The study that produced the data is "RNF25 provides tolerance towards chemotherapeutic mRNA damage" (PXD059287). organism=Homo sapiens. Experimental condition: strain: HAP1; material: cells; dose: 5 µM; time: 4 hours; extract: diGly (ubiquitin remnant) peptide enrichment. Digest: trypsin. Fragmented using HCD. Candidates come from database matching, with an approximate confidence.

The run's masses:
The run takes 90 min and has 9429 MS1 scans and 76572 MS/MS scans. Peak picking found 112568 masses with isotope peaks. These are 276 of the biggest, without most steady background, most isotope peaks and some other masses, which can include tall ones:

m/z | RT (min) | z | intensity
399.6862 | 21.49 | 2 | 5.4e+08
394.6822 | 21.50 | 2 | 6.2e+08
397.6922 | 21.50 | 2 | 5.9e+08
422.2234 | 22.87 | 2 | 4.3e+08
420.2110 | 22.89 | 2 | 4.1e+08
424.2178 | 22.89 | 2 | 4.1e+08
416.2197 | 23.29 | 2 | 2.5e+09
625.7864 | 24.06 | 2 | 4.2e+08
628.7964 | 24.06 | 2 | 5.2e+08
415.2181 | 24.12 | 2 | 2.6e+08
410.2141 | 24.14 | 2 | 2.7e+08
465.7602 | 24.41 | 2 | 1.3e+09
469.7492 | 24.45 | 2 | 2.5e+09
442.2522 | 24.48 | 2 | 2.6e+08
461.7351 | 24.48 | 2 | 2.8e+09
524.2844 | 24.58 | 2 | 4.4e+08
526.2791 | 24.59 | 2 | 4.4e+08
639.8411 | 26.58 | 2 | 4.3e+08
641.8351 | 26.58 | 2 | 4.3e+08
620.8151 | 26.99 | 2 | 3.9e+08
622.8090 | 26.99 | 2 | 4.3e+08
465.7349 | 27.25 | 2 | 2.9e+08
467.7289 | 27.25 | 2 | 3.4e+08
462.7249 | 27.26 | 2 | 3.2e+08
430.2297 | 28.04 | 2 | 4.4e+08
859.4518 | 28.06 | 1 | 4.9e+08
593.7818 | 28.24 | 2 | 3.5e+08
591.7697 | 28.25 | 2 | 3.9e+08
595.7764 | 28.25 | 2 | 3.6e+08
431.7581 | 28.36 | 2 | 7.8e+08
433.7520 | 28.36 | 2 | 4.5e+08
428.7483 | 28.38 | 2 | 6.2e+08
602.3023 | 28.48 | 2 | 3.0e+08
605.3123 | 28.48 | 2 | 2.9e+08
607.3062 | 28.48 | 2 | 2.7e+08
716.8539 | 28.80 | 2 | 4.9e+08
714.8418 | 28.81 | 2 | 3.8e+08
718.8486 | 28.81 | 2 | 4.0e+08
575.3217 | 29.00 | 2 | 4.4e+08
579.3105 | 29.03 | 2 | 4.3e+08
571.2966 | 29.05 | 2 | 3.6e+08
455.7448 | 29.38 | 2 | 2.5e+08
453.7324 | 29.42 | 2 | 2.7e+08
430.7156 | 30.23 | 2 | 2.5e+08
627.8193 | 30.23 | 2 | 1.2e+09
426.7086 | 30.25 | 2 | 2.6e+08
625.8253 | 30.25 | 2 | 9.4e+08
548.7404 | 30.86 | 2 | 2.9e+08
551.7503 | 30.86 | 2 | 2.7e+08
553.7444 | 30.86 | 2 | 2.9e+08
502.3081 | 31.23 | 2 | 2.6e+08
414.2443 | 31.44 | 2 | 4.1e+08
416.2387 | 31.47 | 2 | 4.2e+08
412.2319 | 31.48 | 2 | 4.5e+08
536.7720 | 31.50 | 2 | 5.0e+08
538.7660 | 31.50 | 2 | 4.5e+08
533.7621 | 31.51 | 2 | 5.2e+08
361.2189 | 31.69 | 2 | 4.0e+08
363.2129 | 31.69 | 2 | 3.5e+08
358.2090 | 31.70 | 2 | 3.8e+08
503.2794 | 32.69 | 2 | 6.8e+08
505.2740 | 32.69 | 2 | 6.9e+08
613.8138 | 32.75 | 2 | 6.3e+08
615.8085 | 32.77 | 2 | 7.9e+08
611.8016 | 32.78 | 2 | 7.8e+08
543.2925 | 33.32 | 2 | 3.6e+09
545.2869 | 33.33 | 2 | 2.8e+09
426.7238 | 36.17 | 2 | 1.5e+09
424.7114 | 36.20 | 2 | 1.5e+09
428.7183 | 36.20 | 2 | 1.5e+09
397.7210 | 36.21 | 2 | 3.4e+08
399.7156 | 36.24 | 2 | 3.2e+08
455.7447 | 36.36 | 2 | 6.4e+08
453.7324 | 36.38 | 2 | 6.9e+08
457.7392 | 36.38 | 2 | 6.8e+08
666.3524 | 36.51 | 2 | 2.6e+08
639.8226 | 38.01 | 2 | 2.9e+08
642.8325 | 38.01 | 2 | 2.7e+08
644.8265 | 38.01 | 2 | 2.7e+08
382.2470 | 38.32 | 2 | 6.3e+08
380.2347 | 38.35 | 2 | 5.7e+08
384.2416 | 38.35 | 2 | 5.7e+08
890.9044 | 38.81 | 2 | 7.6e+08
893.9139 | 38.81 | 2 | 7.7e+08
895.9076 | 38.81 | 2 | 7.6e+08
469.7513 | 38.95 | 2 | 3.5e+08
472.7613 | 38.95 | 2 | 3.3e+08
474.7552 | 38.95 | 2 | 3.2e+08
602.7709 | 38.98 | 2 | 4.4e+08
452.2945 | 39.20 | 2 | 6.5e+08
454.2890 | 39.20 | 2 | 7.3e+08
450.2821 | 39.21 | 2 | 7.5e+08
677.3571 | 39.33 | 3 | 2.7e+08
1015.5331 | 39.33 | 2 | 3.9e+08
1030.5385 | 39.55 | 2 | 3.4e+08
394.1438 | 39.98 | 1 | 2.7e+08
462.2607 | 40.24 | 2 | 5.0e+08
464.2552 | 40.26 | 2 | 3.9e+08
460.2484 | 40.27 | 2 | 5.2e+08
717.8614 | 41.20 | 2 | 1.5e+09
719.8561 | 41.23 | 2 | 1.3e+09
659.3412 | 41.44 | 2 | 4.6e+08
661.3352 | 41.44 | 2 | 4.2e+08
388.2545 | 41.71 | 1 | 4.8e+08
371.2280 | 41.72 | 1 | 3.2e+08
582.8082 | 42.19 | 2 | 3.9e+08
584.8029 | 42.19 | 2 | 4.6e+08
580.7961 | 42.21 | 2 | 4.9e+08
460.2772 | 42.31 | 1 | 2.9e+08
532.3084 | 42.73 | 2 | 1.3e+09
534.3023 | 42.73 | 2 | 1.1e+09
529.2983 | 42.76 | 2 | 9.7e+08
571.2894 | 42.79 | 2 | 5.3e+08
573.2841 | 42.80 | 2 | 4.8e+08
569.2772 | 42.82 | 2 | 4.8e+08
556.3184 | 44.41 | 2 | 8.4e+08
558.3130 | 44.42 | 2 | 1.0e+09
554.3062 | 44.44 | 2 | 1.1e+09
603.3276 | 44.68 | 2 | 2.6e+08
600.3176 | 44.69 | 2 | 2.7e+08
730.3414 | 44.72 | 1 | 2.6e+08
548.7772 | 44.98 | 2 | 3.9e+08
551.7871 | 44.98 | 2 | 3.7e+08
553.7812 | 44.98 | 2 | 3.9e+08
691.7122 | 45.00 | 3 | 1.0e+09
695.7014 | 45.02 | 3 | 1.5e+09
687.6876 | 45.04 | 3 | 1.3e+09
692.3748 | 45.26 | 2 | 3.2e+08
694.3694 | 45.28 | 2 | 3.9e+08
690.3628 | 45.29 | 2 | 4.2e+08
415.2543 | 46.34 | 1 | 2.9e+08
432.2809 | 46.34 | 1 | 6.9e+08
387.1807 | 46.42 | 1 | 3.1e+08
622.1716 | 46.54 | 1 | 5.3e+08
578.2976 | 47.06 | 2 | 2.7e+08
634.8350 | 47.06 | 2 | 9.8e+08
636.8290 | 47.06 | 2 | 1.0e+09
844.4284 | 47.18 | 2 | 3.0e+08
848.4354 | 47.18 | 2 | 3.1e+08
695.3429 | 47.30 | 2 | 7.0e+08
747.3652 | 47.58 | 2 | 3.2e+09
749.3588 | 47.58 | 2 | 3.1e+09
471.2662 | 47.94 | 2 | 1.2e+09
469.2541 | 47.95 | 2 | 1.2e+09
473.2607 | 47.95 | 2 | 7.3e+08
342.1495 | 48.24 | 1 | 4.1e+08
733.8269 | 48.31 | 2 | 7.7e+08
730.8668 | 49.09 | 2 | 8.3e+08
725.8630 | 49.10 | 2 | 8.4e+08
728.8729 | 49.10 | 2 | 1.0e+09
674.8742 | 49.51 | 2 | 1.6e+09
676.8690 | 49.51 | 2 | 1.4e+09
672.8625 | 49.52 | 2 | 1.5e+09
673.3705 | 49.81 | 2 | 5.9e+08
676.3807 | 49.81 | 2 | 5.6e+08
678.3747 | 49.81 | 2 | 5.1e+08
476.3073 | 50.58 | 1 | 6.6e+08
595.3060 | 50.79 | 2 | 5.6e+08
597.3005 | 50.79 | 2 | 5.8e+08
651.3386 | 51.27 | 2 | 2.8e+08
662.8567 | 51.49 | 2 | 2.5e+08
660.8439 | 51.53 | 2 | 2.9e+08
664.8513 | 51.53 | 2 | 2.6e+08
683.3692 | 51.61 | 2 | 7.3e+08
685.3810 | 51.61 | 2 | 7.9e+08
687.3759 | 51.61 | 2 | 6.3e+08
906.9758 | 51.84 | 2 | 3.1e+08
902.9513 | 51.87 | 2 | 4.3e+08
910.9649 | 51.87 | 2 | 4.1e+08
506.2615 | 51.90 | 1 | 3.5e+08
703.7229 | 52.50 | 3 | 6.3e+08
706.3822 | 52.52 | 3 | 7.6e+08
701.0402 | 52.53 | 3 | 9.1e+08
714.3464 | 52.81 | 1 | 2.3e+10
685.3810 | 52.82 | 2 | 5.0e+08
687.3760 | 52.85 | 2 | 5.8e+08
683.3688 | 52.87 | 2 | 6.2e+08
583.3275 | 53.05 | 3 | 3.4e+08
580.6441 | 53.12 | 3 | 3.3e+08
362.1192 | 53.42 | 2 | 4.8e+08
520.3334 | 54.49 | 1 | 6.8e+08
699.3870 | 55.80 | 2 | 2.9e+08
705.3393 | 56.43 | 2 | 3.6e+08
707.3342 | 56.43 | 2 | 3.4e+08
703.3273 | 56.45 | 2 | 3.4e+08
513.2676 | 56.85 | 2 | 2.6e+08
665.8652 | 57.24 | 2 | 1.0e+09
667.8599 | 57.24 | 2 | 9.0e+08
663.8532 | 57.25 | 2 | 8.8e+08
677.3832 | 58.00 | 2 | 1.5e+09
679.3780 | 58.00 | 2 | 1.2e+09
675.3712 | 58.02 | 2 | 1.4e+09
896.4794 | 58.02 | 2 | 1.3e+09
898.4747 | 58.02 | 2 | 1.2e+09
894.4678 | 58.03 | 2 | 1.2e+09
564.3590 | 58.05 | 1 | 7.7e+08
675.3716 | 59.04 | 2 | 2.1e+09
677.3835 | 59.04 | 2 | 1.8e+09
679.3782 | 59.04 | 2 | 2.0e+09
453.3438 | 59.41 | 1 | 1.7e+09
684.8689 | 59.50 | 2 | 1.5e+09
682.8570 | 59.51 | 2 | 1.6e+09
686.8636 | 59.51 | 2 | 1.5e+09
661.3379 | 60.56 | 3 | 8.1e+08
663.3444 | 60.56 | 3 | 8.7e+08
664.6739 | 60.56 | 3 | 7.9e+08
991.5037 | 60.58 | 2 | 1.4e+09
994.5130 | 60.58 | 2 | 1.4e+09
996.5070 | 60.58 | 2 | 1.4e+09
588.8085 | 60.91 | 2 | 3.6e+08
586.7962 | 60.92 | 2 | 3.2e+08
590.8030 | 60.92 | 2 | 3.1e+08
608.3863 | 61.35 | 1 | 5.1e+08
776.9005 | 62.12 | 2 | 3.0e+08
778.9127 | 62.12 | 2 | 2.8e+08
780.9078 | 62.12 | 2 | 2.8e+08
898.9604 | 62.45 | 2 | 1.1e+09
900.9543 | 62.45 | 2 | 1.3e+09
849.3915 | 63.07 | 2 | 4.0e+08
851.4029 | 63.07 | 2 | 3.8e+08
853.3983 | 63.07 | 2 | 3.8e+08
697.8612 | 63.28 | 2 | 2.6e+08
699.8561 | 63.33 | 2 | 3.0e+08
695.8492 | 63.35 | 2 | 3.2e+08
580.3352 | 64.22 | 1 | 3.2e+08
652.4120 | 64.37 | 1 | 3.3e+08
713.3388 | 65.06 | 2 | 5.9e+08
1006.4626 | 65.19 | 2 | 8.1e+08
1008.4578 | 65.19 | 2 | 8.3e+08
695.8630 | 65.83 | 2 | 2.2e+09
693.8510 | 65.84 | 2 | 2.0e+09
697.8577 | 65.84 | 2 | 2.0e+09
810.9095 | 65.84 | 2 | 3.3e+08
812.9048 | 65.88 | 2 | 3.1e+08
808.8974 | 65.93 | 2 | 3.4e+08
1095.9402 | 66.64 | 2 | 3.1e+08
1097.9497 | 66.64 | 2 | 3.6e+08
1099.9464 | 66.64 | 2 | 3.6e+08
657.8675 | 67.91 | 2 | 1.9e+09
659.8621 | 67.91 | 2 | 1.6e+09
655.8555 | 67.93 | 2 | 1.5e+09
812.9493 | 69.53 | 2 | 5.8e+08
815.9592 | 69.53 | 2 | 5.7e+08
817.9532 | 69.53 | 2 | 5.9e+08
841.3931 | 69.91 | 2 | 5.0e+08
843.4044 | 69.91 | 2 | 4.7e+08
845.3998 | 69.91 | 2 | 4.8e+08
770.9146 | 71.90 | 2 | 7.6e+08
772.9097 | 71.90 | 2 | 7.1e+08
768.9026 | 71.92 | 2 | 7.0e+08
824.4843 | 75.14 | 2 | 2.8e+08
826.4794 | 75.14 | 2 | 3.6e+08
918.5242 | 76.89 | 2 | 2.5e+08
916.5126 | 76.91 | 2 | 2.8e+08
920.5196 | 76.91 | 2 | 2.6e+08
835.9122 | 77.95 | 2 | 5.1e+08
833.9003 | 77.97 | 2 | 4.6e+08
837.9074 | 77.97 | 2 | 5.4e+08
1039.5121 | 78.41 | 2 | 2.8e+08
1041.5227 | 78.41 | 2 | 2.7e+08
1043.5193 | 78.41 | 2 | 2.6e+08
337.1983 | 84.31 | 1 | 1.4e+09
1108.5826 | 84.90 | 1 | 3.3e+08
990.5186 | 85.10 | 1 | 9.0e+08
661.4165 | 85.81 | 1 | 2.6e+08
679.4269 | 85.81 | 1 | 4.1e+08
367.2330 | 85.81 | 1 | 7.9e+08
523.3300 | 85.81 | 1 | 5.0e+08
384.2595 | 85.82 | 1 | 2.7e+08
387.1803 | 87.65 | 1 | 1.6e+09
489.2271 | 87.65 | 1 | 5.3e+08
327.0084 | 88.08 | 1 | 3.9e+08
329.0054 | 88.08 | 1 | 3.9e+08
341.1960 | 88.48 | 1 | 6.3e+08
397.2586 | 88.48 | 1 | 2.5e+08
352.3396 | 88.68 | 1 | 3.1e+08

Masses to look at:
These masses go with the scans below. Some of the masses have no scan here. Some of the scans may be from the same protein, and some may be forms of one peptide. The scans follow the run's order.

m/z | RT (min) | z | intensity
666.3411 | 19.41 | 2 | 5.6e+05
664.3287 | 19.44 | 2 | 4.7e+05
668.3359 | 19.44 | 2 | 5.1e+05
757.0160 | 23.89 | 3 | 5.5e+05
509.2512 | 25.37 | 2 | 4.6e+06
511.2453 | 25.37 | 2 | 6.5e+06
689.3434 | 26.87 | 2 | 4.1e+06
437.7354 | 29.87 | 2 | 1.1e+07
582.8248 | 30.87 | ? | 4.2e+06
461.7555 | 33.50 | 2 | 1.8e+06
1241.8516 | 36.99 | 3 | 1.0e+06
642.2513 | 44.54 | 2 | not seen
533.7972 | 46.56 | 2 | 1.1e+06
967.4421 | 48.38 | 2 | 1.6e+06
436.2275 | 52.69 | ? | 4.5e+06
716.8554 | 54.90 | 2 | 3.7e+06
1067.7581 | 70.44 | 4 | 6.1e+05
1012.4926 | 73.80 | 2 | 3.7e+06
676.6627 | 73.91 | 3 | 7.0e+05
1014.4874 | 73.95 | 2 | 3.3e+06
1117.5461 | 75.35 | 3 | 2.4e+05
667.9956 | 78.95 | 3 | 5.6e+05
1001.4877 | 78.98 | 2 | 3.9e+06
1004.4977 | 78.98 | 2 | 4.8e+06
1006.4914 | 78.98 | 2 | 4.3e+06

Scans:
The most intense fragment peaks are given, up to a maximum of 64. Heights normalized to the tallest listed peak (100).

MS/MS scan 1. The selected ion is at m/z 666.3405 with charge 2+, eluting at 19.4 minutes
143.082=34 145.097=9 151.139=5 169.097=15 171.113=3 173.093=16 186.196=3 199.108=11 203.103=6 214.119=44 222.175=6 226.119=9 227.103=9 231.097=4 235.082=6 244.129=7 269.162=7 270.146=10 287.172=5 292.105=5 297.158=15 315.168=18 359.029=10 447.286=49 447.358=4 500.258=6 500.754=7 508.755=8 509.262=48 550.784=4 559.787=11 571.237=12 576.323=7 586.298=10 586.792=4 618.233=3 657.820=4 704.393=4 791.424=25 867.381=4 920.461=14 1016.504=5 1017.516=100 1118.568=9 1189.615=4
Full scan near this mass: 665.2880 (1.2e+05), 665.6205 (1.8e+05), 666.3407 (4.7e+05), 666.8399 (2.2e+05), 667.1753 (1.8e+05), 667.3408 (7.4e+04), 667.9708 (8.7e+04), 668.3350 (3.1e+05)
Sequence: AAATPESQEPQAK[+4.0251] [99%]
Source protein: MARCKS-related protein (MARCKSL1, P49006)
Peak labels:
ion	m/z
y(9)	1017.516
y(4)	447.286
y(9) 2+	509.262
b(3)	214.119
b(2)	143.082
y(7)	791.424
b(4)	315.168
AT internal	173.093
b(4)-H2O	297.158
y(8)	920.461
PESQE internal	571.237
y(10) 2+	559.787
TP internal	199.108
ATP internal	270.146
y(11)-H2O 2+	586.298
PE internal	227.103
AT-CO internal	145.097
PQ internal	226.119
y(10)	1118.568
AAT internal	244.129
y(5)	576.323
y(9)-NH3 2+	500.754
y(9)-H2O 2+	500.258
y(2)	222.175
a(4)	287.172
y(1)	151.139
y(10)-H2O 2+	550.784
b(9)-H2O	867.381
y(11)	1189.615
y(11)-NH3 2+	586.792
p-NH3 2+	657.820
y(6)	704.393
TP-CO internal	171.113

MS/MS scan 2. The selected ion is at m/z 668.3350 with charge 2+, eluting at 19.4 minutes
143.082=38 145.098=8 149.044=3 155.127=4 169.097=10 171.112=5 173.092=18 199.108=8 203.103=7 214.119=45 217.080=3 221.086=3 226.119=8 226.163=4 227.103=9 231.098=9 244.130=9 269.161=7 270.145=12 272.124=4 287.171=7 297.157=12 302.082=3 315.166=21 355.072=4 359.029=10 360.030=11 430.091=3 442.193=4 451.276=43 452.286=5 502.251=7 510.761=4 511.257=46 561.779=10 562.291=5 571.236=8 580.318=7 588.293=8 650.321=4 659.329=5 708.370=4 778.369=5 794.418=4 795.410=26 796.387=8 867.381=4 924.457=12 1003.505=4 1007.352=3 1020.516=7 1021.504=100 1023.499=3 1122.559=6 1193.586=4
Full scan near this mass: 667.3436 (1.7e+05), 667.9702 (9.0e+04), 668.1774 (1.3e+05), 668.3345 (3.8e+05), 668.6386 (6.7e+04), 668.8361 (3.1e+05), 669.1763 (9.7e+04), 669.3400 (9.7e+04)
Relative to scan 1, this peptide measures about 3.99 Da heavier. The peaks in common include scan 1's b(2), b(3) and b(4). Shifted by that mass: scan 1's y(1) to 155.127, y(2) to 226.163, y(4) to 451.276, y(5) to 580.318, y(6) to 708.370.
Sequence: AAATPESQEPQAK[+8.0142] [99%]
Source protein: MARCKS-related protein (MARCKSL1, P49006)
Peak labels:
ion	m/z
y(9)	1021.504
y(9) 2+	511.257
b(3)	214.119
y(4)	451.276
b(2)	143.082
y(7)	795.410
b(4)	315.166
AT internal	173.092
b(4)-H2O	297.157
y(8)	924.457
ATP internal	270.145
y(10) 2+	561.779
AAT internal	244.130
PE internal	227.103
AT-CO internal	145.098
PESQE internal	571.236
TP internal	199.108
y(11)-H2O 2+	588.293
PQ internal	226.119
y(5)	580.318
a(4)	287.171
y(9)-H2O 2+	502.251
y(10)	1122.559
p-H2O 2+	659.329
TP-CO internal	171.112
b(9)-H2O	867.381
y(2)	226.163
y(6)	708.370
y(11)	1193.586
y(1)	155.127
PESQ internal	442.193
ES internal	217.080

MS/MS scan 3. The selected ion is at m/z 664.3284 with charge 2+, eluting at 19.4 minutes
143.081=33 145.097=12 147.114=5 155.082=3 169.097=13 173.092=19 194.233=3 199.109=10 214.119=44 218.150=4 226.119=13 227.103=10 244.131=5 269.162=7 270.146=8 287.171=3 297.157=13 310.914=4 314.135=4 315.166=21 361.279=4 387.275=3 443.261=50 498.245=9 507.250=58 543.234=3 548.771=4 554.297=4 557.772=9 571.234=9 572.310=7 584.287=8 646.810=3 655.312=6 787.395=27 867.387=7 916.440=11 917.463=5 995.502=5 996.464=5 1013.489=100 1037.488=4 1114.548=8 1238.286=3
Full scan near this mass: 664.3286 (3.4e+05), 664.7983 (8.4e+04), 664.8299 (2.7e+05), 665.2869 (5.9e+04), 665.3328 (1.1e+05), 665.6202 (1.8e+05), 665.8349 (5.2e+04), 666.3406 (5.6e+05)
Compared with scan 1, the neutral mass is about 4.02 Da lighter. Recurring here: scan 1's b(2), b(3) and b(4). Moved by the same mass: scan 1's y(1) to 147.114, y(2) to 218.150, y(4) to 443.261, y(5) to 572.310, y(7) to 787.395.
Sequence: AAATPESQEPQAK [99%]
Source protein: MARCKS-related protein (MARCKSL1, P49006)
Peak labels:
ion	m/z
y(9)	1013.489
y(9) 2+	507.250
y(4)	443.261
b(3)	214.119
b(2)	143.081
y(7)	787.395
b(4)	315.166
AT internal	173.092
PQ internal	226.119
b(4)-H2O	297.157
AT-CO internal	145.097
y(8)	916.440
TP internal	199.109
PE internal	227.103
PESQE internal	571.234
y(9)-H2O 2+	498.245
y(10) 2+	557.772
y(11)-H2O 2+	584.287
y(10)	1114.548
ATP internal	270.146
b(9)-H2O	867.387
y(5)	572.310
AAT internal	244.131
y(1)	147.114
y(9)-NH3	996.464
y(2)	218.150
y(5)-H2O	554.297
y(10)-H2O 2+	548.771
PES internal	314.135
AT-H2O internal	155.082
a(4)	287.171

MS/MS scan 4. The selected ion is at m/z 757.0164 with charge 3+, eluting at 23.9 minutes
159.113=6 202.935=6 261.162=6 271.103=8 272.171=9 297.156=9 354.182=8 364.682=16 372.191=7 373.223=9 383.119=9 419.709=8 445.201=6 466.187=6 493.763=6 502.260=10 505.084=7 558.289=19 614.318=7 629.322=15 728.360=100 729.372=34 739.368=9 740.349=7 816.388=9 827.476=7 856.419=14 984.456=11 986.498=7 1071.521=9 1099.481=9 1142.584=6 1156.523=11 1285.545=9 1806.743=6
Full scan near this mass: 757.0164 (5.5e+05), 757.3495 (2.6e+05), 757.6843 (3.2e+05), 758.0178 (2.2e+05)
Sequence: VSQGSK[+114.0429]DPAEGDGAQPEETPR [99%]
Source protein: Neutral alpha-glucosidase AB (GANAB, Q14697)
Peak labels:
ion	m/z
y(6)	728.360
y(6) 2+	364.682
y(7)	856.419
y(11)	1156.523
b(9)	984.456
y(4)	502.260
y(2)	272.171
b(12)	1285.545
b(3)-H2O	297.156
y(10)	1099.481
b(7)	816.388
y(3)	373.223
b(4)-H2O	354.182
y(7)-H2O 2+	419.709
b(4)	372.191
a(2)	159.113
SK[+114.0429]D internal	445.201

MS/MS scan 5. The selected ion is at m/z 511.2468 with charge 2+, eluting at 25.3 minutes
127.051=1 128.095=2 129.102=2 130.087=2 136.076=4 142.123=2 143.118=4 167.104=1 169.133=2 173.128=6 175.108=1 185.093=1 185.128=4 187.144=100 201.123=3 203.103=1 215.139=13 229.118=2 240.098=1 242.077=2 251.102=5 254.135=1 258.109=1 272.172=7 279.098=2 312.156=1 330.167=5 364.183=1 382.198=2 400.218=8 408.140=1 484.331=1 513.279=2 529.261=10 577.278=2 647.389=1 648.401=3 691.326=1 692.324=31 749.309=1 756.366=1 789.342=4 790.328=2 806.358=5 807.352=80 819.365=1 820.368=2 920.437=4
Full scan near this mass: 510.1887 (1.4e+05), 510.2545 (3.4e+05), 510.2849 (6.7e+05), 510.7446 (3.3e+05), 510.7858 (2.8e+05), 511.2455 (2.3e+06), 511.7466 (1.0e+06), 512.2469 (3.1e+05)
Sequence: TLDYEQSR[+10.0083] [99%]
Source protein: Protocadherin Fat 1 (FAT1, Q14517)
Peak labels:
ion	m/z
a(2)	187.144
y(6)	807.352
y(5)	692.324
b(2)	215.139
y(4)	529.261
y(3)	400.218
b(3)	330.167
DY-CO internal	251.102
y(6)-H2O	789.342
y(7)	920.437
imm. Y	136.076
y(1)	185.128
LD-CO internal	201.123
LD internal	229.118
y(6)-NH3	790.328
DY internal	279.098
EQ internal	258.109
DYE internal	408.140
EQ-H2O internal	240.098
b(3)-H2O	312.156

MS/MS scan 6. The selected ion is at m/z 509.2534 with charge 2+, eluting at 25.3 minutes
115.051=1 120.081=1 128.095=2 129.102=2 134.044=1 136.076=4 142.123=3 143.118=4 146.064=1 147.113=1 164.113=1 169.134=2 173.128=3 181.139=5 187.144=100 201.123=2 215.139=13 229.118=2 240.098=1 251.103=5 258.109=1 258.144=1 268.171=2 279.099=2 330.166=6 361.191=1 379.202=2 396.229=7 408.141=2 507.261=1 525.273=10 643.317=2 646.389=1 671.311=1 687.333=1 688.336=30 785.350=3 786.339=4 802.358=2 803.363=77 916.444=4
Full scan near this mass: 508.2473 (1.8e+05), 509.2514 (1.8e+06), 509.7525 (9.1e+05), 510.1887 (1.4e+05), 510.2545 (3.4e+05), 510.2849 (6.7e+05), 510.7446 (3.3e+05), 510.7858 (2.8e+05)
Relative to scan 5, the neutral mass is about 3.99 Da lighter. Recurring here: scan 5's b(2) and b(3). Moved by the same mass: that scan's y(1) to 181.139, y(3) to 396.229, y(4) to 525.273, y(5) to 688.336, y(6) to 803.363.
Sequence: TLDYEQSR[+6.0201] [99%]
Source protein: Protocadherin Fat 1 (FAT1, Q14517)
Peak labels:
ion	m/z
a(2)	187.144
y(6)	803.363
y(5)	688.336
b(2)	215.139
y(4)	525.273
y(3)	396.229
b(3)	330.166
y(1)	181.139
DY-CO internal	251.103
y(7)	916.444
y(6)-NH3	786.339
imm. Y	136.076
y(6)-H2O	785.350
LD internal	229.118
y(2)	268.171
y(3)-NH3	379.202
DYE internal	408.141
DY internal	279.099
LD-CO internal	201.123
EQ-H2O internal	240.098
y(1)-NH3	164.113
EQ internal	258.109
y(4)-H2O	507.261
y(5)-NH3	671.311

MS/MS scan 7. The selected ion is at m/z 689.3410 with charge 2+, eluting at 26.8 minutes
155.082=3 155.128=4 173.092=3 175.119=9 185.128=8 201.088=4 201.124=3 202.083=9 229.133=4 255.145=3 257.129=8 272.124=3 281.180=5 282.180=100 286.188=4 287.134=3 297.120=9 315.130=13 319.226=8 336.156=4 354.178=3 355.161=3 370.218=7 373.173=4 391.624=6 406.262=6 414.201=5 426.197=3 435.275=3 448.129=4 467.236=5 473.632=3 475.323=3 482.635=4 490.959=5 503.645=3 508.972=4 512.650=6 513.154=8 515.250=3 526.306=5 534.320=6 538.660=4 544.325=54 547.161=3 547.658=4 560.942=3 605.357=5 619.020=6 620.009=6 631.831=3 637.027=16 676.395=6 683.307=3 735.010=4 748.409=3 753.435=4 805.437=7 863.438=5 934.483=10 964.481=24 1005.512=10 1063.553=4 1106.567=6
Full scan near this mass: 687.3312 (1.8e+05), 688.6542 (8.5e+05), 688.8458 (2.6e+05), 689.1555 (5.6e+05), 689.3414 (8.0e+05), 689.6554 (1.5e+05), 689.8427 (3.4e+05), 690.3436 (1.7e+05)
Sequence: GDVTAEEAAGASPAK[+4.0251] [99%]
Source protein: MARCKS-related protein (MARCKSL1, P49006)
Peak labels:
ion	m/z
y(10)	934.483
y(11)	1005.512
y(3)	319.226
y(9)	805.437
y(8)	676.395
y(6)	534.320
y(4)	406.262
y(12)	1106.567
y(7)	605.357
b(4)	373.173
b(3)	272.124
b(5)-H2O	426.197
b(4)-H2O	355.161

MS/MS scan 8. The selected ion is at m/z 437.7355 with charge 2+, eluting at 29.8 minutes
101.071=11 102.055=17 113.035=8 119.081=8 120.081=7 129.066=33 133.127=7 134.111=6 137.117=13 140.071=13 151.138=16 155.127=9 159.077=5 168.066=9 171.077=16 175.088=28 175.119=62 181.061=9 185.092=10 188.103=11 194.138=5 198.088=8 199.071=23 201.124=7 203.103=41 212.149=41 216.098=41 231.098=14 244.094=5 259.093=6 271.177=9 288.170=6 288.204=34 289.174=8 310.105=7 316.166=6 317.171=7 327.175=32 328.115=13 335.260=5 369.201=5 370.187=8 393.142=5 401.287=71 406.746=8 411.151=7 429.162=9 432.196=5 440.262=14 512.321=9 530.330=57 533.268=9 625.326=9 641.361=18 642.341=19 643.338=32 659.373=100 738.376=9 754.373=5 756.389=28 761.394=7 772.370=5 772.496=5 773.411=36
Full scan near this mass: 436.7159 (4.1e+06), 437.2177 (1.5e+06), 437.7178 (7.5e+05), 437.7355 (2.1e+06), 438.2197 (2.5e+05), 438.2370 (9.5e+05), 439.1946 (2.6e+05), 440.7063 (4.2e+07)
Sequence: TNEELLR [99%]
Source protein: Pseudouridylate synthase RPUSD2 (RPUSD2, Q8IZ73)
Peak labels:
ion	m/z
y(5)	659.373
y(3)	401.287
y(1)	175.119
y(4)	530.330
b(2)	216.098
y(6)	773.411
y(2)	288.204
y(6)-NH3	756.389
b(2)-NH3	199.071
y(5)-NH3	642.341
y(5)-H2O	641.361
imm. E	102.055
EE-CO internal	231.098
b(3)-NH3	328.115
a(2)	188.103
y(4)-H2O	512.321
y(2)-NH3	271.177
b(2)-H2O	198.088
EE internal	259.093
NE internal	244.094

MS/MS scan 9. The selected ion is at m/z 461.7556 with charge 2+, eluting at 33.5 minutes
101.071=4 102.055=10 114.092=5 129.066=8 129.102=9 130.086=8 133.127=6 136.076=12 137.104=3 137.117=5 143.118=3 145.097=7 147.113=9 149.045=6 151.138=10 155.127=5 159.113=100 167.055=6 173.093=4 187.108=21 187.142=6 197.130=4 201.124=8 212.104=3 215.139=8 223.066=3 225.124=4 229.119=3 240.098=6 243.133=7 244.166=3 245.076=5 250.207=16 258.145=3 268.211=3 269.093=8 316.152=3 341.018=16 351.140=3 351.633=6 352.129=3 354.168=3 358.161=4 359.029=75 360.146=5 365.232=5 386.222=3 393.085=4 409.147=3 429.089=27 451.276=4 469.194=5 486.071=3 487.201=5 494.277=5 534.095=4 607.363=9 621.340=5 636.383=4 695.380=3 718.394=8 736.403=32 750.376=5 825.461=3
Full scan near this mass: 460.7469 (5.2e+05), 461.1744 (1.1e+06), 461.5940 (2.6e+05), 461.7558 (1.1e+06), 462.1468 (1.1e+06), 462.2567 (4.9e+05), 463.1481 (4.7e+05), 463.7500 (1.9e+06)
Sequence: SVELEDVK[+4.0251] [99%]
Source protein: AP-1 complex subunit mu-1 (AP1M1, Q9BXS5) (or a close relative)
Peak labels:
ion	m/z
a(2)	159.113
y(6)	736.403
b(2)	187.108
y(2)	250.207
y(1)	151.138
imm. E	102.055
y(5)	607.363
y(6)-H2O	718.394
y(1)-H2O	133.127
y(4)	494.277
y(3)	365.232
ELED internal	487.201
LED internal	358.161
b(3)	316.152

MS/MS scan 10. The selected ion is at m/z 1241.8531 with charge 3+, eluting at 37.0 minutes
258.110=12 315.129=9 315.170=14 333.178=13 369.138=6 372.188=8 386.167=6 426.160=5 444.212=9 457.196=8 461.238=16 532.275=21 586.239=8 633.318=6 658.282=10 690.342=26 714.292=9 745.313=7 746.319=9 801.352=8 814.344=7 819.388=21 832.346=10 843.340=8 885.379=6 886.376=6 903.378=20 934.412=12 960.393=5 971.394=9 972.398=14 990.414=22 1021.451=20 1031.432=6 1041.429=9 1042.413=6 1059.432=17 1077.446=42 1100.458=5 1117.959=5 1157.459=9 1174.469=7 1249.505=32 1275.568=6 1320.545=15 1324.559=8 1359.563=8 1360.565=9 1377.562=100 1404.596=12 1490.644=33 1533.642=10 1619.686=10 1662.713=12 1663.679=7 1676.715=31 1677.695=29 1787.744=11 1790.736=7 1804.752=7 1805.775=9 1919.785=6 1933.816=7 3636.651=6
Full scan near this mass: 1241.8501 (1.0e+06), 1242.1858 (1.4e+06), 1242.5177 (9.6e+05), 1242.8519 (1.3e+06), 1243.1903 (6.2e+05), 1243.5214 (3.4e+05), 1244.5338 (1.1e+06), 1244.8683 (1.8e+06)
Sequence: K[+114.0429]EGGGDSSASSPTEEEQEQGEIGAC[+125.0477]SDEGTAQEGK [90%]
Source protein: MARCKS-related protein (MARCKSL1, P49006)
Peak labels:
ion	m/z
y(13)	1377.562
b(11)	1077.446
y(14)	1490.644
y(11)	1249.505
y(16)	1676.715
y(7)	690.342
b(10)	990.414
y(8)	819.388
y(5)	532.275
b(9)	903.378
y(10)	1021.451
b(11)-H2O	1059.432
y(4)	461.238
y(12)	1320.545
b(10)-H2O	972.398
y(3)-H2O	315.170
y(3)	333.178
b(14)	1404.596
EQ internal	258.110
y(9)	934.412
y(17)-NH3	1787.744
b(8)	832.346
b(6)	658.282
b(15)	1533.642
y(15)	1619.686
y(4)-NH3	444.212
b(12)-NH3	1157.459
y(13)-H2O 13C	1360.565
EQG internal	315.129
PTEEEQ internal	714.292
b(2)	372.188
PTEEE internal	586.239
PTEE internal	457.196
y(15)-H2O 2+	801.352
y(13)-H2O	1359.563
b(8)-H2O	814.344
y(18)	1933.816
y(17)	1804.752
b(17)	1790.736
b(7)	745.313
QEQ internal	386.167
b(18)	1919.785
b(9)-H2O 13C	886.376
y(19) 2+	1031.432
y(6)	633.318
b(9)-H2O	885.379
b(18) 2+	960.393

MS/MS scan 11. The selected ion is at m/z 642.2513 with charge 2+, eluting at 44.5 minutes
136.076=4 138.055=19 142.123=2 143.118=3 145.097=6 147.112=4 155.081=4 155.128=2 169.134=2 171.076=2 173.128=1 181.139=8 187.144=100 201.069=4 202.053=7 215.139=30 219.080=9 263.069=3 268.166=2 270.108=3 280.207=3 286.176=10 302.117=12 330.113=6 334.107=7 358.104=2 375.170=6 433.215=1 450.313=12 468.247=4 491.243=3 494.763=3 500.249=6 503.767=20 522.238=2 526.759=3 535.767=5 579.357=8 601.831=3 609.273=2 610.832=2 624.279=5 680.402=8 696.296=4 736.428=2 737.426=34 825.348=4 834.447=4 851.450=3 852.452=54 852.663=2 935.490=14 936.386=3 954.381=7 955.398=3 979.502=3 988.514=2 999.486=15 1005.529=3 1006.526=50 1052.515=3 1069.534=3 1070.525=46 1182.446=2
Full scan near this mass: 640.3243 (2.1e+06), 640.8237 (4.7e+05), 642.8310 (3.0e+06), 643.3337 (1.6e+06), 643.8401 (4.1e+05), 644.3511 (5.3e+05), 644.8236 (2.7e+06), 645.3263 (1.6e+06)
Sequence: TC[+125.0477]EESSFC[+125.0477]K [90%]
Source protein: Neutral alpha-glucosidase AB (GANAB, Q14697)
Peak labels:
ion	m/z
a(2)	302.117
y(7)	954.381
b(2)	330.113
y(2)	375.170
y(6)	825.348
y(5)	696.296
y(1)	147.112
y(7)-H2O	936.386
y(3)	522.238
y(4)	609.273
y(8)	1182.446

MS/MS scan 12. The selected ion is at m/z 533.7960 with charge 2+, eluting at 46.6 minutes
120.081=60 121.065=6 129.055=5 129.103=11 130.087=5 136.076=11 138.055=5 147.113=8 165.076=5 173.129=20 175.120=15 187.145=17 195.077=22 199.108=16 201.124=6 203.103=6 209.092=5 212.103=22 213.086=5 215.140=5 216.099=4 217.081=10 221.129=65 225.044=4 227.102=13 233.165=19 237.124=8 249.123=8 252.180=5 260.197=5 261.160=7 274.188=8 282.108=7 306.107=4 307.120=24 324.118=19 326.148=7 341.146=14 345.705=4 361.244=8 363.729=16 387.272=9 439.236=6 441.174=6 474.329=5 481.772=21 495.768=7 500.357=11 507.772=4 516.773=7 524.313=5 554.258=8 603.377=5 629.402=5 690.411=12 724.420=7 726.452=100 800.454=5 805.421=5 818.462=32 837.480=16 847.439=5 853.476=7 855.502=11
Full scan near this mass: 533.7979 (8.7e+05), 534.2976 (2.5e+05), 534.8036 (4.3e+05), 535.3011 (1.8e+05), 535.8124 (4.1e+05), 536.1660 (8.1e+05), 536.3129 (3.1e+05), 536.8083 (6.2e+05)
Sequence: NPEPELLVR [95%]
Source protein: Neutral alpha-glucosidase AB (GANAB, Q14697)
Peak labels:
ion	m/z
y(6)	726.452
b(2)-NH3	195.077
b(2)	212.103
b(3)-NH3	324.118
y(7)-H2O	837.480
y(6) 2+	363.729
y(1)	175.120
b(3)	341.146
y(7)	855.502
y(4)	500.357
y(3)	387.272
y(2)	274.188
y(5)	629.402

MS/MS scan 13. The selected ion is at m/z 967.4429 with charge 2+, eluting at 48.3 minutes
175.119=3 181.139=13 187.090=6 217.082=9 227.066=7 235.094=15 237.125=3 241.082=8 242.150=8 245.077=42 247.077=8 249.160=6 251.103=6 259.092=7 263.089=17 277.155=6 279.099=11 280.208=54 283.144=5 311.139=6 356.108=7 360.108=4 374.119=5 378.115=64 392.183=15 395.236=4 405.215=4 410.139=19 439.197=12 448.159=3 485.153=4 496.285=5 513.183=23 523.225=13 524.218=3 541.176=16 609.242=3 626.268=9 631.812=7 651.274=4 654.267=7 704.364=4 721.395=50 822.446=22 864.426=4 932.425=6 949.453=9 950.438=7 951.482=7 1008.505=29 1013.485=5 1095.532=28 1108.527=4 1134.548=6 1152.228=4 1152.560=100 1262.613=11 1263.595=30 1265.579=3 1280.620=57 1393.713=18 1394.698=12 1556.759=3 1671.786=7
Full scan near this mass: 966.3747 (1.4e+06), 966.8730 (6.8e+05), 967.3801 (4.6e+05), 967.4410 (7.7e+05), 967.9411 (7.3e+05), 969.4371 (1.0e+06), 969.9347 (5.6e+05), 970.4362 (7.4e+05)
Sequence: MMDYLQGSGETPQTDVR[+6.0201] [99%]
Source protein: Neutral alpha-glucosidase AB (GANAB, Q14697)
Peak labels:
ion	m/z
y(11)	1152.560
b(3)	378.115
y(12)	1280.620
y(2)	280.208
y(6)	721.395
b(2)-H2O	245.077
y(12)-NH3	1263.595
y(9)	1008.505
y(10)	1095.532
a(4)	513.183
y(7)	822.446
MDY internal	410.139
y(13)	1393.713
b(2)	263.089
b(4)	541.176
a(2)	235.094
DYL internal	392.183
y(1)	181.139
MDYL internal	523.225
DY internal	279.099
y(12)-H2O	1262.613
TD internal	217.082
a(5)	626.268
MD internal	247.077
LQ internal	242.150
y(12)-H2O 2+	631.812
b(5)	654.267
y(8)	951.482
y(15)	1671.786
YL-CO internal	249.160
YL internal	277.155
DY-CO internal	251.103
y(11)-H2O	1134.548
y(4)	496.285
y(3)	395.236
b(3)-H2O	360.108
y(6)-NH3	704.364
YLQ internal	405.215
y(14)	1556.759

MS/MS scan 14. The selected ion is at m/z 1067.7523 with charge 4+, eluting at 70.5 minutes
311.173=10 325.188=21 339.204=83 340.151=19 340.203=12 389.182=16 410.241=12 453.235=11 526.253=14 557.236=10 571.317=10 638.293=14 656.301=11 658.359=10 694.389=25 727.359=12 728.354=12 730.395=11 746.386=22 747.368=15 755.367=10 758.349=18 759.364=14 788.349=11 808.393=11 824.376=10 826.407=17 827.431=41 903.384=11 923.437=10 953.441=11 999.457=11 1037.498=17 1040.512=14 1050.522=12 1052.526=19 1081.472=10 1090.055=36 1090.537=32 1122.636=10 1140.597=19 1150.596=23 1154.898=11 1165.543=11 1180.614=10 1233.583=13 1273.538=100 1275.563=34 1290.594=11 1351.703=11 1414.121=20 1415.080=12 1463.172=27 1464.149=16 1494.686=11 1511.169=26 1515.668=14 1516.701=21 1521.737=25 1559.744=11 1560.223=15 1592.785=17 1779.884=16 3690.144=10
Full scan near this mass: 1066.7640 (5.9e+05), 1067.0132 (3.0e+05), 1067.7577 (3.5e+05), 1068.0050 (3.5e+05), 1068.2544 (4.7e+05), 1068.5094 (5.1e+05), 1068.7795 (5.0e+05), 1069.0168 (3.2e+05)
Sequence: AVAVC[+125.0477]SVAPNLPPPPPSNSPSDSDSIQK[+114.0429]PSWDFDYDTK [90%]
Source protein: Protocadherin Fat 1 (FAT1, Q14517)
Peak labels:
ion	m/z
y(10)	1273.538
y(26) 2+	1511.169
b(11)	1150.596
PNL internal	325.188
y(24) 2+	1414.121
y(11) 2+	758.349
b(10)	1037.498
b(8)	826.407
b(6)-H2O	638.293
y(11)	1515.668
y(4)	526.253
b(6)	656.301
y(6)	788.349
y(7)	903.384
b(8)-H2O	808.393
SIQK[+114.0429] internal	571.317
b(7)	755.367

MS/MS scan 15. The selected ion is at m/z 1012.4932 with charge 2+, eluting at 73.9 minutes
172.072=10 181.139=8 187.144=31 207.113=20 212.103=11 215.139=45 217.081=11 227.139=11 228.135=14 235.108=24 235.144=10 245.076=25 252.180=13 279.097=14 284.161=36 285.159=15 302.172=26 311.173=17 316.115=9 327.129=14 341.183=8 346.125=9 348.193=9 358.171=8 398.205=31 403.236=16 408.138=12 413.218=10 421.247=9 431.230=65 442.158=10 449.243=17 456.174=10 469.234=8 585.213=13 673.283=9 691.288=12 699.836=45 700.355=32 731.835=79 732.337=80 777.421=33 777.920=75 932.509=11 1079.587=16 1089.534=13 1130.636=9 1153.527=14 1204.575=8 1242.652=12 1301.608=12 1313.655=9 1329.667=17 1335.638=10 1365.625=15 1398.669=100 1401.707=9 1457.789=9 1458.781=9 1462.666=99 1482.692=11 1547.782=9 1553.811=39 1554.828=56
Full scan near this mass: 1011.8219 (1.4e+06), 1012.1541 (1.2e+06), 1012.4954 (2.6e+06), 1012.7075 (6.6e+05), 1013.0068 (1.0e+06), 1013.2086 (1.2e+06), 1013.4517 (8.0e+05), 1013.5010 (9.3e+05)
Sequence: TISFIPPDGEFELM[+15.9949]SYR[+6.0201] [99%]
Source protein: AP-1 complex subunit mu-1 (AP1M1, Q9BXS5)
Peak labels:
ion	m/z
y(12)-CH4SO	1398.669
y(12)	1462.666
y(12) 2+ 13C	732.337
y(12) 2+	731.835
y(3)	431.230
y(12)-CH4SO 2+	699.836
b(2)	215.139
b(3)-H2O	284.161
a(2)	187.144
b(3)	302.172
b(4)	449.243
y(11)	1365.625
y(9)	1153.527
y(9)-CH4SO	1089.534
y(11)-CH4SO	1301.608
y(3)-H2O	413.218
ISF internal	348.193
a(4)	421.247
y(1)	181.139
b(11)	1204.575

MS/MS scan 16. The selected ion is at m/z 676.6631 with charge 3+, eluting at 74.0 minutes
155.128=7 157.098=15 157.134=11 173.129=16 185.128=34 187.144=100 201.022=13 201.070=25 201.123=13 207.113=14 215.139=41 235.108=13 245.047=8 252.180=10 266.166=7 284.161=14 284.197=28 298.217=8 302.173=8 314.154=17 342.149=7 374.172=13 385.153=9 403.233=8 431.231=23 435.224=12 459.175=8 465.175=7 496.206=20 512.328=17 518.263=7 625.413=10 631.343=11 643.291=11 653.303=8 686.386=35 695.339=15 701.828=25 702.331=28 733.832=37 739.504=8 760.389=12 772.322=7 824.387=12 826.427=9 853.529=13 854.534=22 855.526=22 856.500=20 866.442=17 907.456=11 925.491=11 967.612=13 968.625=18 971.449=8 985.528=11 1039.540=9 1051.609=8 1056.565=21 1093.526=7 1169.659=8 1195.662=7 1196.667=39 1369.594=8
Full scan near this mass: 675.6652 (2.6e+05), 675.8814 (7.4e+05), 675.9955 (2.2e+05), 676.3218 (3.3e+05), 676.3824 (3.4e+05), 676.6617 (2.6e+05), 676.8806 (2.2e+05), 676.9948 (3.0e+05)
Against scan 15, this peptide measures about 4.00 Da heavier. Recurring here: that scan's b(2) and b(3). Moved by the same mass, divided by the ion's charge: scan 15's y(3) to 435.224, y(11) to 1369.594, y(12) 2+ to 733.832.
Sequence: TISFIPPDGEFELM[+15.9949]SYR[+10.0083] [99%]
Source protein: AP-1 complex subunit mu-1 (AP1M1, Q9BXS5)
Peak labels:
ion	m/z
a(2)	187.144
b(2)	215.139
y(12) 2+	733.832
y(1)	185.128
y(12)-CH4SO 2+ 13C	702.331
y(12)-CH4SO 2+	701.828
b(4)-H2O	431.231
PPDGE internal	496.206
y(5)	695.339
b(3)-H2O	284.161
y(3)	435.224
y(6)-CH4SO	760.389
y(6)	824.387
y(5)-CH4SO	631.343
y(7)-CH4SO	907.456
y(7)	971.449
y(11)	1369.594
b(3)	302.173
y(9)-CH4SO	1093.526
y(4)-CH4SO	518.263

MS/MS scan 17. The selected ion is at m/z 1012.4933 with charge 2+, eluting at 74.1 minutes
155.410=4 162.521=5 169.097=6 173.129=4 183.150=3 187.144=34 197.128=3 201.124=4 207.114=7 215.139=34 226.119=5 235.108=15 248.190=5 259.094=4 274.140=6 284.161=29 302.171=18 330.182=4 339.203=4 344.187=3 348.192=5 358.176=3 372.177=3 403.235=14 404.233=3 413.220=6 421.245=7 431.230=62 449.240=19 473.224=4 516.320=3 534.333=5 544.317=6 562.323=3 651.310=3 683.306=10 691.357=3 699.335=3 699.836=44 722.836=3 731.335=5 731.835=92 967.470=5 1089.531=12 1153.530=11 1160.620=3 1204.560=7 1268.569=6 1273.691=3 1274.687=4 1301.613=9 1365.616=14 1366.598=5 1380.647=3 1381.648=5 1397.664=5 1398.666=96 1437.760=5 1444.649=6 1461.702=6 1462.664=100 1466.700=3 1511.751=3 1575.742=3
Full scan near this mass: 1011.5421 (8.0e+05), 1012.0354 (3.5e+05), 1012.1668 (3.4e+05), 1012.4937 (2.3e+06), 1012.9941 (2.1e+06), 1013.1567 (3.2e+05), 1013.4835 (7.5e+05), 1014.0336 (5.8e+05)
Same precursor as scan 15 and at about the same time. The peaks in common include scan 15's b(2), b(3), b(4), y(3), y(9), y(11), y(12) and y(12) 2+.
Sequence: TISFIPPDGEFELM[+15.9949]SYR[+6.0201] [99%]
Source protein: AP-1 complex subunit mu-1 (AP1M1, Q9BXS5)
Peak labels:
ion	m/z
y(12)	1462.664
y(12)-CH4SO	1398.666
y(12) 2+	731.835
y(3)	431.230
y(12)-CH4SO 2+	699.836
b(2)	215.139
a(2)	187.144
b(3)-H2O	284.161
b(4)	449.240
b(3)	302.171
SF internal	235.108
y(11)	1365.616
y(9)-CH4SO	1089.531
y(9)	1153.530
y(11) 2+	683.306
y(11)-CH4SO	1301.613
SF-CO internal	207.114
a(4)	421.245
y(10)-CH4SO	1204.560
y(12)-H2O	1444.649
b(5)-H2O	544.317
y(3)-H2O	413.220
y(10)	1268.569
ISF internal	348.192
a(5)	534.333
y(7)	967.470
IS internal	201.124
ISF-H2O internal	330.182
IS-CO internal	173.129
y(5)	691.357
b(5)	562.323
y(13)	1575.742
b(2)-H2O	197.128
y(11)-CH4SO 2+	651.310
y(13)-CH4SO	1511.751
y(12)-H2O 2+	722.836

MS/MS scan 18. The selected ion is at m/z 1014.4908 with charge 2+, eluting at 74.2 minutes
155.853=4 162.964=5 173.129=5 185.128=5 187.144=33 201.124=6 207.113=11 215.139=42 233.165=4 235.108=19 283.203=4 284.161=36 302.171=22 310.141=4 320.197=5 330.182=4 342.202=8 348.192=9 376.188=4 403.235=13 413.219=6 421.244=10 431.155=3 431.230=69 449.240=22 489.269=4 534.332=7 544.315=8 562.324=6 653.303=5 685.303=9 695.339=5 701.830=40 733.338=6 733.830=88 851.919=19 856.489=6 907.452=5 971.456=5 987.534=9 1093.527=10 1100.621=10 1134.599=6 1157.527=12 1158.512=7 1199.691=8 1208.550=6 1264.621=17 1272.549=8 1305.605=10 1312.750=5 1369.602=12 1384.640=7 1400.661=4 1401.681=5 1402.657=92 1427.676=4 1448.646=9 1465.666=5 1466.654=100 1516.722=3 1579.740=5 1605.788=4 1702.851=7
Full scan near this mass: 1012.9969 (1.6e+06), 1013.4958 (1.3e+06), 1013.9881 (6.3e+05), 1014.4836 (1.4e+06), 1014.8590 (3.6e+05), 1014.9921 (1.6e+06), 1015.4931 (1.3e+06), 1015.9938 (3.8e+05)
Same neutral mass as scan 16, in a different charge state and at about the same time. Recurring here: scan 16's b(2), b(3), y(1), y(5), y(7), y(11) and y(12) 2+.
Sequence: TISFIPPDGEFELM[+15.9949]SYR[+10.0083] [99%]
Source protein: AP-1 complex subunit mu-1 (AP1M1, Q9BXS5)
Peak labels:
ion	m/z
y(12)	1466.654
y(12)-CH4SO	1402.657
y(12) 2+	733.830
b(4)-H2O	431.230
b(2)	215.139
y(12)-CH4SO 2+	701.830
b(3)-H2O	284.161
a(2)	187.144
b(3)	302.171
b(4)	449.240
SF internal	235.108
y(11)	1369.602
y(9)	1157.527
SF-CO internal	207.113
y(9)-CH4SO	1093.527
a(4)	421.244
y(11)-CH4SO	1305.605
y(12)-H2O	1448.646
y(2)	348.192
y(11) 2+	685.303
b(5)-H2O	544.315
y(10)	1272.549
a(5)	534.332
IS internal	201.124
b(5)	562.324
y(10)-CH4SO	1208.550
y(5)	695.339
IS-CO internal	173.129
y(11)-CH4SO 2+	653.303
y(7)	971.456
y(7)-CH4SO	907.452
y(1)	185.128
y(13)	1579.740
y(2)-H2O	330.182
PPD internal	310.141

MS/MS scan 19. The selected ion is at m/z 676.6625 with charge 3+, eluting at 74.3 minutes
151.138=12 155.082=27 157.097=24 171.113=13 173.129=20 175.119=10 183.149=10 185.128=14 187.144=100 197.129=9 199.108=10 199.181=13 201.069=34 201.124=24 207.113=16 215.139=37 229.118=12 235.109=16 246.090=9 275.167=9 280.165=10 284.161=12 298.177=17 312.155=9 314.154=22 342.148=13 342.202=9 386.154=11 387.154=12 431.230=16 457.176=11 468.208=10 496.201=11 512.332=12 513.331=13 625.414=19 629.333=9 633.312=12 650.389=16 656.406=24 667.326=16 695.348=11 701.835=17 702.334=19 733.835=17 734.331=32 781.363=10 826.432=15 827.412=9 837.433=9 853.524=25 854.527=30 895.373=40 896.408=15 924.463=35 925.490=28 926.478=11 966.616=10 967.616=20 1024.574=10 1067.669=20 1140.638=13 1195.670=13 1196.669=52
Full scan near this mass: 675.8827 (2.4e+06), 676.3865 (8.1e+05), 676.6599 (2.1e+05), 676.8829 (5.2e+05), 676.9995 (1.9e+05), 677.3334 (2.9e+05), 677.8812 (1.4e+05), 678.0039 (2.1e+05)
The same neutral mass as scan 18, at another charge and at about the same time. Recurring here: scan 18's b(2), y(1), y(5) and y(12) 2+.
Sequence: TISFIPPDGEFELM[+15.9949]SYR[+10.0083] [60%]
Source protein: AP-1 complex subunit mu-1 (AP1M1, Q9BXS5), if the peptide is right
Peak labels:
ion	m/z
a(2)	187.144
b(2)	215.139
y(12) 2+	733.835
b(4)-H2O	431.230
y(1)	185.128
b(3)-H2O	284.161
y(5)	695.348
y(13)-H2O 2+	781.363
b(2)-H2O	197.129

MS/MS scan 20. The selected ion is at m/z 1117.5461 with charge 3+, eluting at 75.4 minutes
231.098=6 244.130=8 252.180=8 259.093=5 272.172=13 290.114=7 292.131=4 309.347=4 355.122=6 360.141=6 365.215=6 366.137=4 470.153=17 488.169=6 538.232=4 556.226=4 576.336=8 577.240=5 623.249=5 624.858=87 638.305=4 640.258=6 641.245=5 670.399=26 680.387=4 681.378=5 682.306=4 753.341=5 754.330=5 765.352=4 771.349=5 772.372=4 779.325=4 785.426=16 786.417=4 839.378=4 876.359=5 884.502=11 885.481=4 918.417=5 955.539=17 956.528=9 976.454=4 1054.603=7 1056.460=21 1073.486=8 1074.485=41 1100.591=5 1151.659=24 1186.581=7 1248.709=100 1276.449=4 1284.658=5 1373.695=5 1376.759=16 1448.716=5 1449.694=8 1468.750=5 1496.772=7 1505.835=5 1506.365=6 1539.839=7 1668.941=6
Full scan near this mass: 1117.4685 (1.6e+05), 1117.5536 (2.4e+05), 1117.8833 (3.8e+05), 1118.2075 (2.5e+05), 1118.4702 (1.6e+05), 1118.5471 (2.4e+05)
Sequence: EENDLGLFGYWQTEEYQPPVAVDGK[+114.0429]VPR [99%]
Source protein: DNA repair protein complementing XP-C cells (XPC, Q01831)
Peak labels:
ion	m/z
y(11)	1248.709
y(11) 2+	624.858
y(5)	670.399
y(10)	1151.659
b(4)-H2O	470.153
y(8)	955.539
y(12)	1376.759
y(6)	785.426
y(2)	272.172
y(7)	884.502
y(10) 2+	576.336
y(9)	1054.603
y(13)	1539.839
b(6)-H2O	640.258
b(3)-H2O	355.122
b(4)	488.169
TEE internal	360.141
a(2)	231.098
b(7)-H2O	753.341
b(2)	259.093
b(6)-NH3	641.245
b(7)	771.349
b(8)	918.417
b(7)-NH3	754.330
YQ internal	292.131

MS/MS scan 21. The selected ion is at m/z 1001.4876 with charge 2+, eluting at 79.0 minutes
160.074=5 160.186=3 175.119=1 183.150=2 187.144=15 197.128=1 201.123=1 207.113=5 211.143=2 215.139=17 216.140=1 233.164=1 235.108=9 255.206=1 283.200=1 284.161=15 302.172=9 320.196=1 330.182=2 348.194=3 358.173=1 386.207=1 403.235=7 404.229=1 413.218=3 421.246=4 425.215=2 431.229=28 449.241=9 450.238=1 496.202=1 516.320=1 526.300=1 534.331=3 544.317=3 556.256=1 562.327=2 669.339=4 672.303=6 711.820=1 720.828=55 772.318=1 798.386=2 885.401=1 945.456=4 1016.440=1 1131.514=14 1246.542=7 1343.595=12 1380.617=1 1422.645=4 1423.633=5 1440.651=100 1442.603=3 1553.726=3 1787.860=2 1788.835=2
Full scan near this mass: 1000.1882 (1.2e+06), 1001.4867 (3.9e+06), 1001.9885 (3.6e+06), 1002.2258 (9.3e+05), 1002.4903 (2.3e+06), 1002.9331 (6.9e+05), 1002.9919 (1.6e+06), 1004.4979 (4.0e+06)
Against scan 15, this peptide measures about 22.01 Da lighter. Recurring here: that scan's b(2), b(3) and b(4). Shifted by that mass, divided by the ion's charge: that scan's y(9) to 1131.514, y(11) to 1343.595, y(12) to 1440.651, y(12) 2+ to 720.828.
Sequence: TISFIPPDGEFELMSYR [99%]
Source protein: AP-1 complex subunit mu-1 (AP1M1, Q9BXS5)
Peak labels:
ion	m/z
y(12)	1440.651
y(12) 2+	720.828
b(4)-H2O	431.229
b(2)	215.139
b(3)-H2O	284.161
a(2)	187.144
y(9)	1131.514
y(11)	1343.595
b(3)	302.172
b(4)	449.241
SF internal	235.108
y(10)	1246.542
y(11) 2+	672.303
y(12)-NH3	1423.633
SF-CO internal	207.113
y(12)-H2O	1422.645
a(4)	421.246
y(7)	945.456
y(5)	669.339
b(5)-H2O	544.317
y(13)	1553.726
a(5)	534.331
ISF internal	348.194
ISF-H2O internal	330.182
b(5)	562.327
IP-CO internal	183.150
y(6)	798.386
y(3)	425.215
IP internal	211.143
y(4)	556.256
y(1)	175.119
b(2)-H2O	197.128
IS internal	201.123
PPDGE internal	496.202
y(12)-H2O 2+	711.820

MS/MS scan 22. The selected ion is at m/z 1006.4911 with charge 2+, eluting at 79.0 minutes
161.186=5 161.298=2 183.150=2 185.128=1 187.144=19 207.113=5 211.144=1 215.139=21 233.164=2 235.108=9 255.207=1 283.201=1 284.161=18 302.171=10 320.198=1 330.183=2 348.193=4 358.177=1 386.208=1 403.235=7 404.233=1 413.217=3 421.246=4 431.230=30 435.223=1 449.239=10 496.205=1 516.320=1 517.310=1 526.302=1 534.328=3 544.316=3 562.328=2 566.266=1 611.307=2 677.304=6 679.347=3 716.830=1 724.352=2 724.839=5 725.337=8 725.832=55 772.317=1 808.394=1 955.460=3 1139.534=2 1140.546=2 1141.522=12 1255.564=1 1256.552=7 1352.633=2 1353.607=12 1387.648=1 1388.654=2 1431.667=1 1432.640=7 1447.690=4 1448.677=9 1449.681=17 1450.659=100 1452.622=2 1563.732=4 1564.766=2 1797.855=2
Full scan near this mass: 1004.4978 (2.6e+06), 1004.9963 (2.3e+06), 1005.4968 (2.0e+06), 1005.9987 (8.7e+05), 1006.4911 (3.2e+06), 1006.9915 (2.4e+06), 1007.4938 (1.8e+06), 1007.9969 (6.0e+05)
Relative to scan 21, the neutral mass is about 10.01 Da heavier. Recurring here: scan 21's b(2), b(3), b(4) and b(5). Moved by the same mass: scan 21's y(1) to 185.128, y(3) to 435.223, y(4) to 566.266, y(5) to 679.347, y(6) to 808.394.
Sequence: TISFIPPDGEFELMSYR[+10.0083] [99%]
Source protein: AP-1 complex subunit mu-1 (AP1M1, Q9BXS5)
Peak labels:
ion	m/z
y(12)	1450.659
y(12) 2+	725.832
b(4)-H2O	431.230
b(2)	215.139
a(2)	187.144
b(3)-H2O	284.161
y(9)	1141.522
y(11)	1353.607
b(4)	449.239
b(3)	302.171
SF internal	235.108
y(12)-H2O	1432.640
y(10)	1256.552
y(11) 2+	677.304
SF-CO internal	207.113
y(13)	1563.732
a(4)	421.246
y(2)	348.193
y(5)	679.347
y(7)	955.460
b(5)-H2O	544.316
a(5)	534.328
y(15)	1797.855
y(2)-H2O	330.183
b(5)	562.328
IP-CO internal	183.150
y(6)	808.394
y(1)	185.128
y(3)	435.223
IP internal	211.144
PPDGE internal	496.205
y(12)-H2O 2+	716.830
y(4)	566.266

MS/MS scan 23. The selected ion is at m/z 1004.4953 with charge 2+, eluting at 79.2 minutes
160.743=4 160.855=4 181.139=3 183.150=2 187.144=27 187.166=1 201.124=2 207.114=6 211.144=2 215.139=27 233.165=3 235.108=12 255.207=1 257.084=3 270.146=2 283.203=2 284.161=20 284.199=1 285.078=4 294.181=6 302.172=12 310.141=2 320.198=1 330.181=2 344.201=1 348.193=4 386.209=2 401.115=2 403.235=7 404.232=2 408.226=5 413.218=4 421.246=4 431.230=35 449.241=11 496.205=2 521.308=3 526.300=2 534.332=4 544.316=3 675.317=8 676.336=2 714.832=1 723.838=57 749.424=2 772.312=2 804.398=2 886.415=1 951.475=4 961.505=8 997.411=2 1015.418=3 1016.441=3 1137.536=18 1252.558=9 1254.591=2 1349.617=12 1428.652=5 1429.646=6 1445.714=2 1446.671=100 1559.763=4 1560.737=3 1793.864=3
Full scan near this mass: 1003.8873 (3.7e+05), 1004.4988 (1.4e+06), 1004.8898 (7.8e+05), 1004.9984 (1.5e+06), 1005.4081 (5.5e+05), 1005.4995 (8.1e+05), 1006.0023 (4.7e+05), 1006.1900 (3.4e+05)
Relative to scan 21, this peptide measures about 6.02 Da heavier. Shared peaks include scan 21's b(2), b(3) and b(4). Moved by the same mass: that scan's y(1) to 181.139, y(3) to 431.230, y(6) to 804.398, y(7) to 951.475, y(9) to 1137.536.
Sequence: TISFIPPDGEFELMSYR[+6.0201] [99%]
Source protein: AP-1 complex subunit mu-1 (AP1M1, Q9BXS5)
Peak labels:
ion	m/z
y(12)	1446.671
y(12) 2+	723.838
y(3)	431.230
b(2)	215.139
a(2)	187.144
b(3)-H2O	284.161
y(9)	1137.536
b(3)	302.172
SF internal	235.108
y(11)	1349.617
b(4)	449.241
y(10)	1252.558
y(11) 2+	675.317
y(12)-NH3	1429.646
SF-CO internal	207.114
y(12)-H2O	1428.652
ISF internal	348.193
y(13)	1559.763
a(4)	421.246
y(7)	951.475
y(3)-H2O	413.218
b(5)-H2O	544.316
y(1)	181.139
y(15)	1793.864
IS internal	201.124
ISF-H2O internal	330.181
IP-CO internal	183.150
y(6)	804.398
IP internal	211.144
PPDGE internal	496.205
PPD internal	310.141
y(12)-H2O 2+	714.832
y(2)	344.201

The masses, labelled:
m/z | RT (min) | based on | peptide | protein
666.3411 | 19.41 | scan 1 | AAATPESQEPQAK[+4.0251] | MARCKSL1
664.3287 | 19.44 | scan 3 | AAATPESQEPQAK | MARCKSL1
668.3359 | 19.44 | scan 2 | AAATPESQEPQAK[+8.0142] | MARCKSL1
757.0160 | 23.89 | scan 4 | VSQGSK[+114.0429]DPAEGDGAQPEETPR | GANAB
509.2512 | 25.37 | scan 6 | TLDYEQSR[+6.0201] | FAT1
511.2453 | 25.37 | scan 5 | TLDYEQSR[+10.0083] | FAT1
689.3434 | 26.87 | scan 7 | GDVTAEEAAGASPAK[+4.0251] | MARCKSL1
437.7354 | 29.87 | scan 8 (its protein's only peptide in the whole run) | TNEELLR | RPUSD2 (rests on one peptide)
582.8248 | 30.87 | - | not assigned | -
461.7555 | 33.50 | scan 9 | SVELEDVK[+4.0251] | AP1M1 (or a close relative)
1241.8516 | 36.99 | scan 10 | K[+114.0429]EGGGDSSASSPTEEEQEQGEIGAC[+125.0477]SDEGTAQEGK | MARCKSL1
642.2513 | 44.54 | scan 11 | TC[+125.0477]EESSFC[+125.0477]K | GANAB
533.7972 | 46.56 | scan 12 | NPEPELLVR | GANAB
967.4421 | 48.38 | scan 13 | MMDYLQGSGETPQTDVR[+6.0201] | GANAB
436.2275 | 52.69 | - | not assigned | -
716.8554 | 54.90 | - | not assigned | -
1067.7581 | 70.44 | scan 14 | AVAVC[+125.0477]SVAPNLPPPPPSNSPSDSDSIQK[+114.0429]PSWDFDYDTK | FAT1
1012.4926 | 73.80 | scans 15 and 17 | TISFIPPDGEFELM[+15.9949]SYR[+6.0201] | AP1M1
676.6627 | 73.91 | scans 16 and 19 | TISFIPPDGEFELM[+15.9949]SYR[+10.0083] | AP1M1
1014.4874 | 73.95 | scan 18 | TISFIPPDGEFELM[+15.9949]SYR[+10.0083] | AP1M1
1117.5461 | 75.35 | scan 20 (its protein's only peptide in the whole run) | EENDLGLFGYWQTEEYQPPVAVDGK[+114.0429]VPR | XPC (rests on one peptide)
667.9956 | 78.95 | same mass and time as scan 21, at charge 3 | TISFIPPDGEFELMSYR | AP1M1
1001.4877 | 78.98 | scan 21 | TISFIPPDGEFELMSYR | AP1M1
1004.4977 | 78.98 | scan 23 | TISFIPPDGEFELMSYR[+6.0201] | AP1M1
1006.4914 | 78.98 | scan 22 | TISFIPPDGEFELMSYR[+10.0083] | AP1M1

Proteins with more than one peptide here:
- Scans 1, 2, 3, 7 and 10: 3 peptides of MARCKS-related protein (MARCKSL1, P49006). These scans cover residues 11-25 and 110-157 of its 195 residues.
- Scans 4, 11, 12 and 13: 4 peptides of Neutral alpha-glucosidase AB (GANAB, Q14697). These scans cover residues 40-48, 186-206, 338-354 and 654-662 of its 944 residues.
- Scans 5, 6 and 14: 2 peptides of Protocadherin Fat 1 (FAT1, Q14517). These scans cover residues 2347-2354 and 4298-4335 of its 4588 residues.
- Scans 9, 15, 16, 17, 18, 21, 22 and 23: 2 peptides of AP-1 complex subunit mu-1 (AP1M1, Q9BXS5). These scans cover residues 230-237 and 252-268 of its 423 residues. 1 of the peptides could also come from a close relative. Scan 19 may belong here too.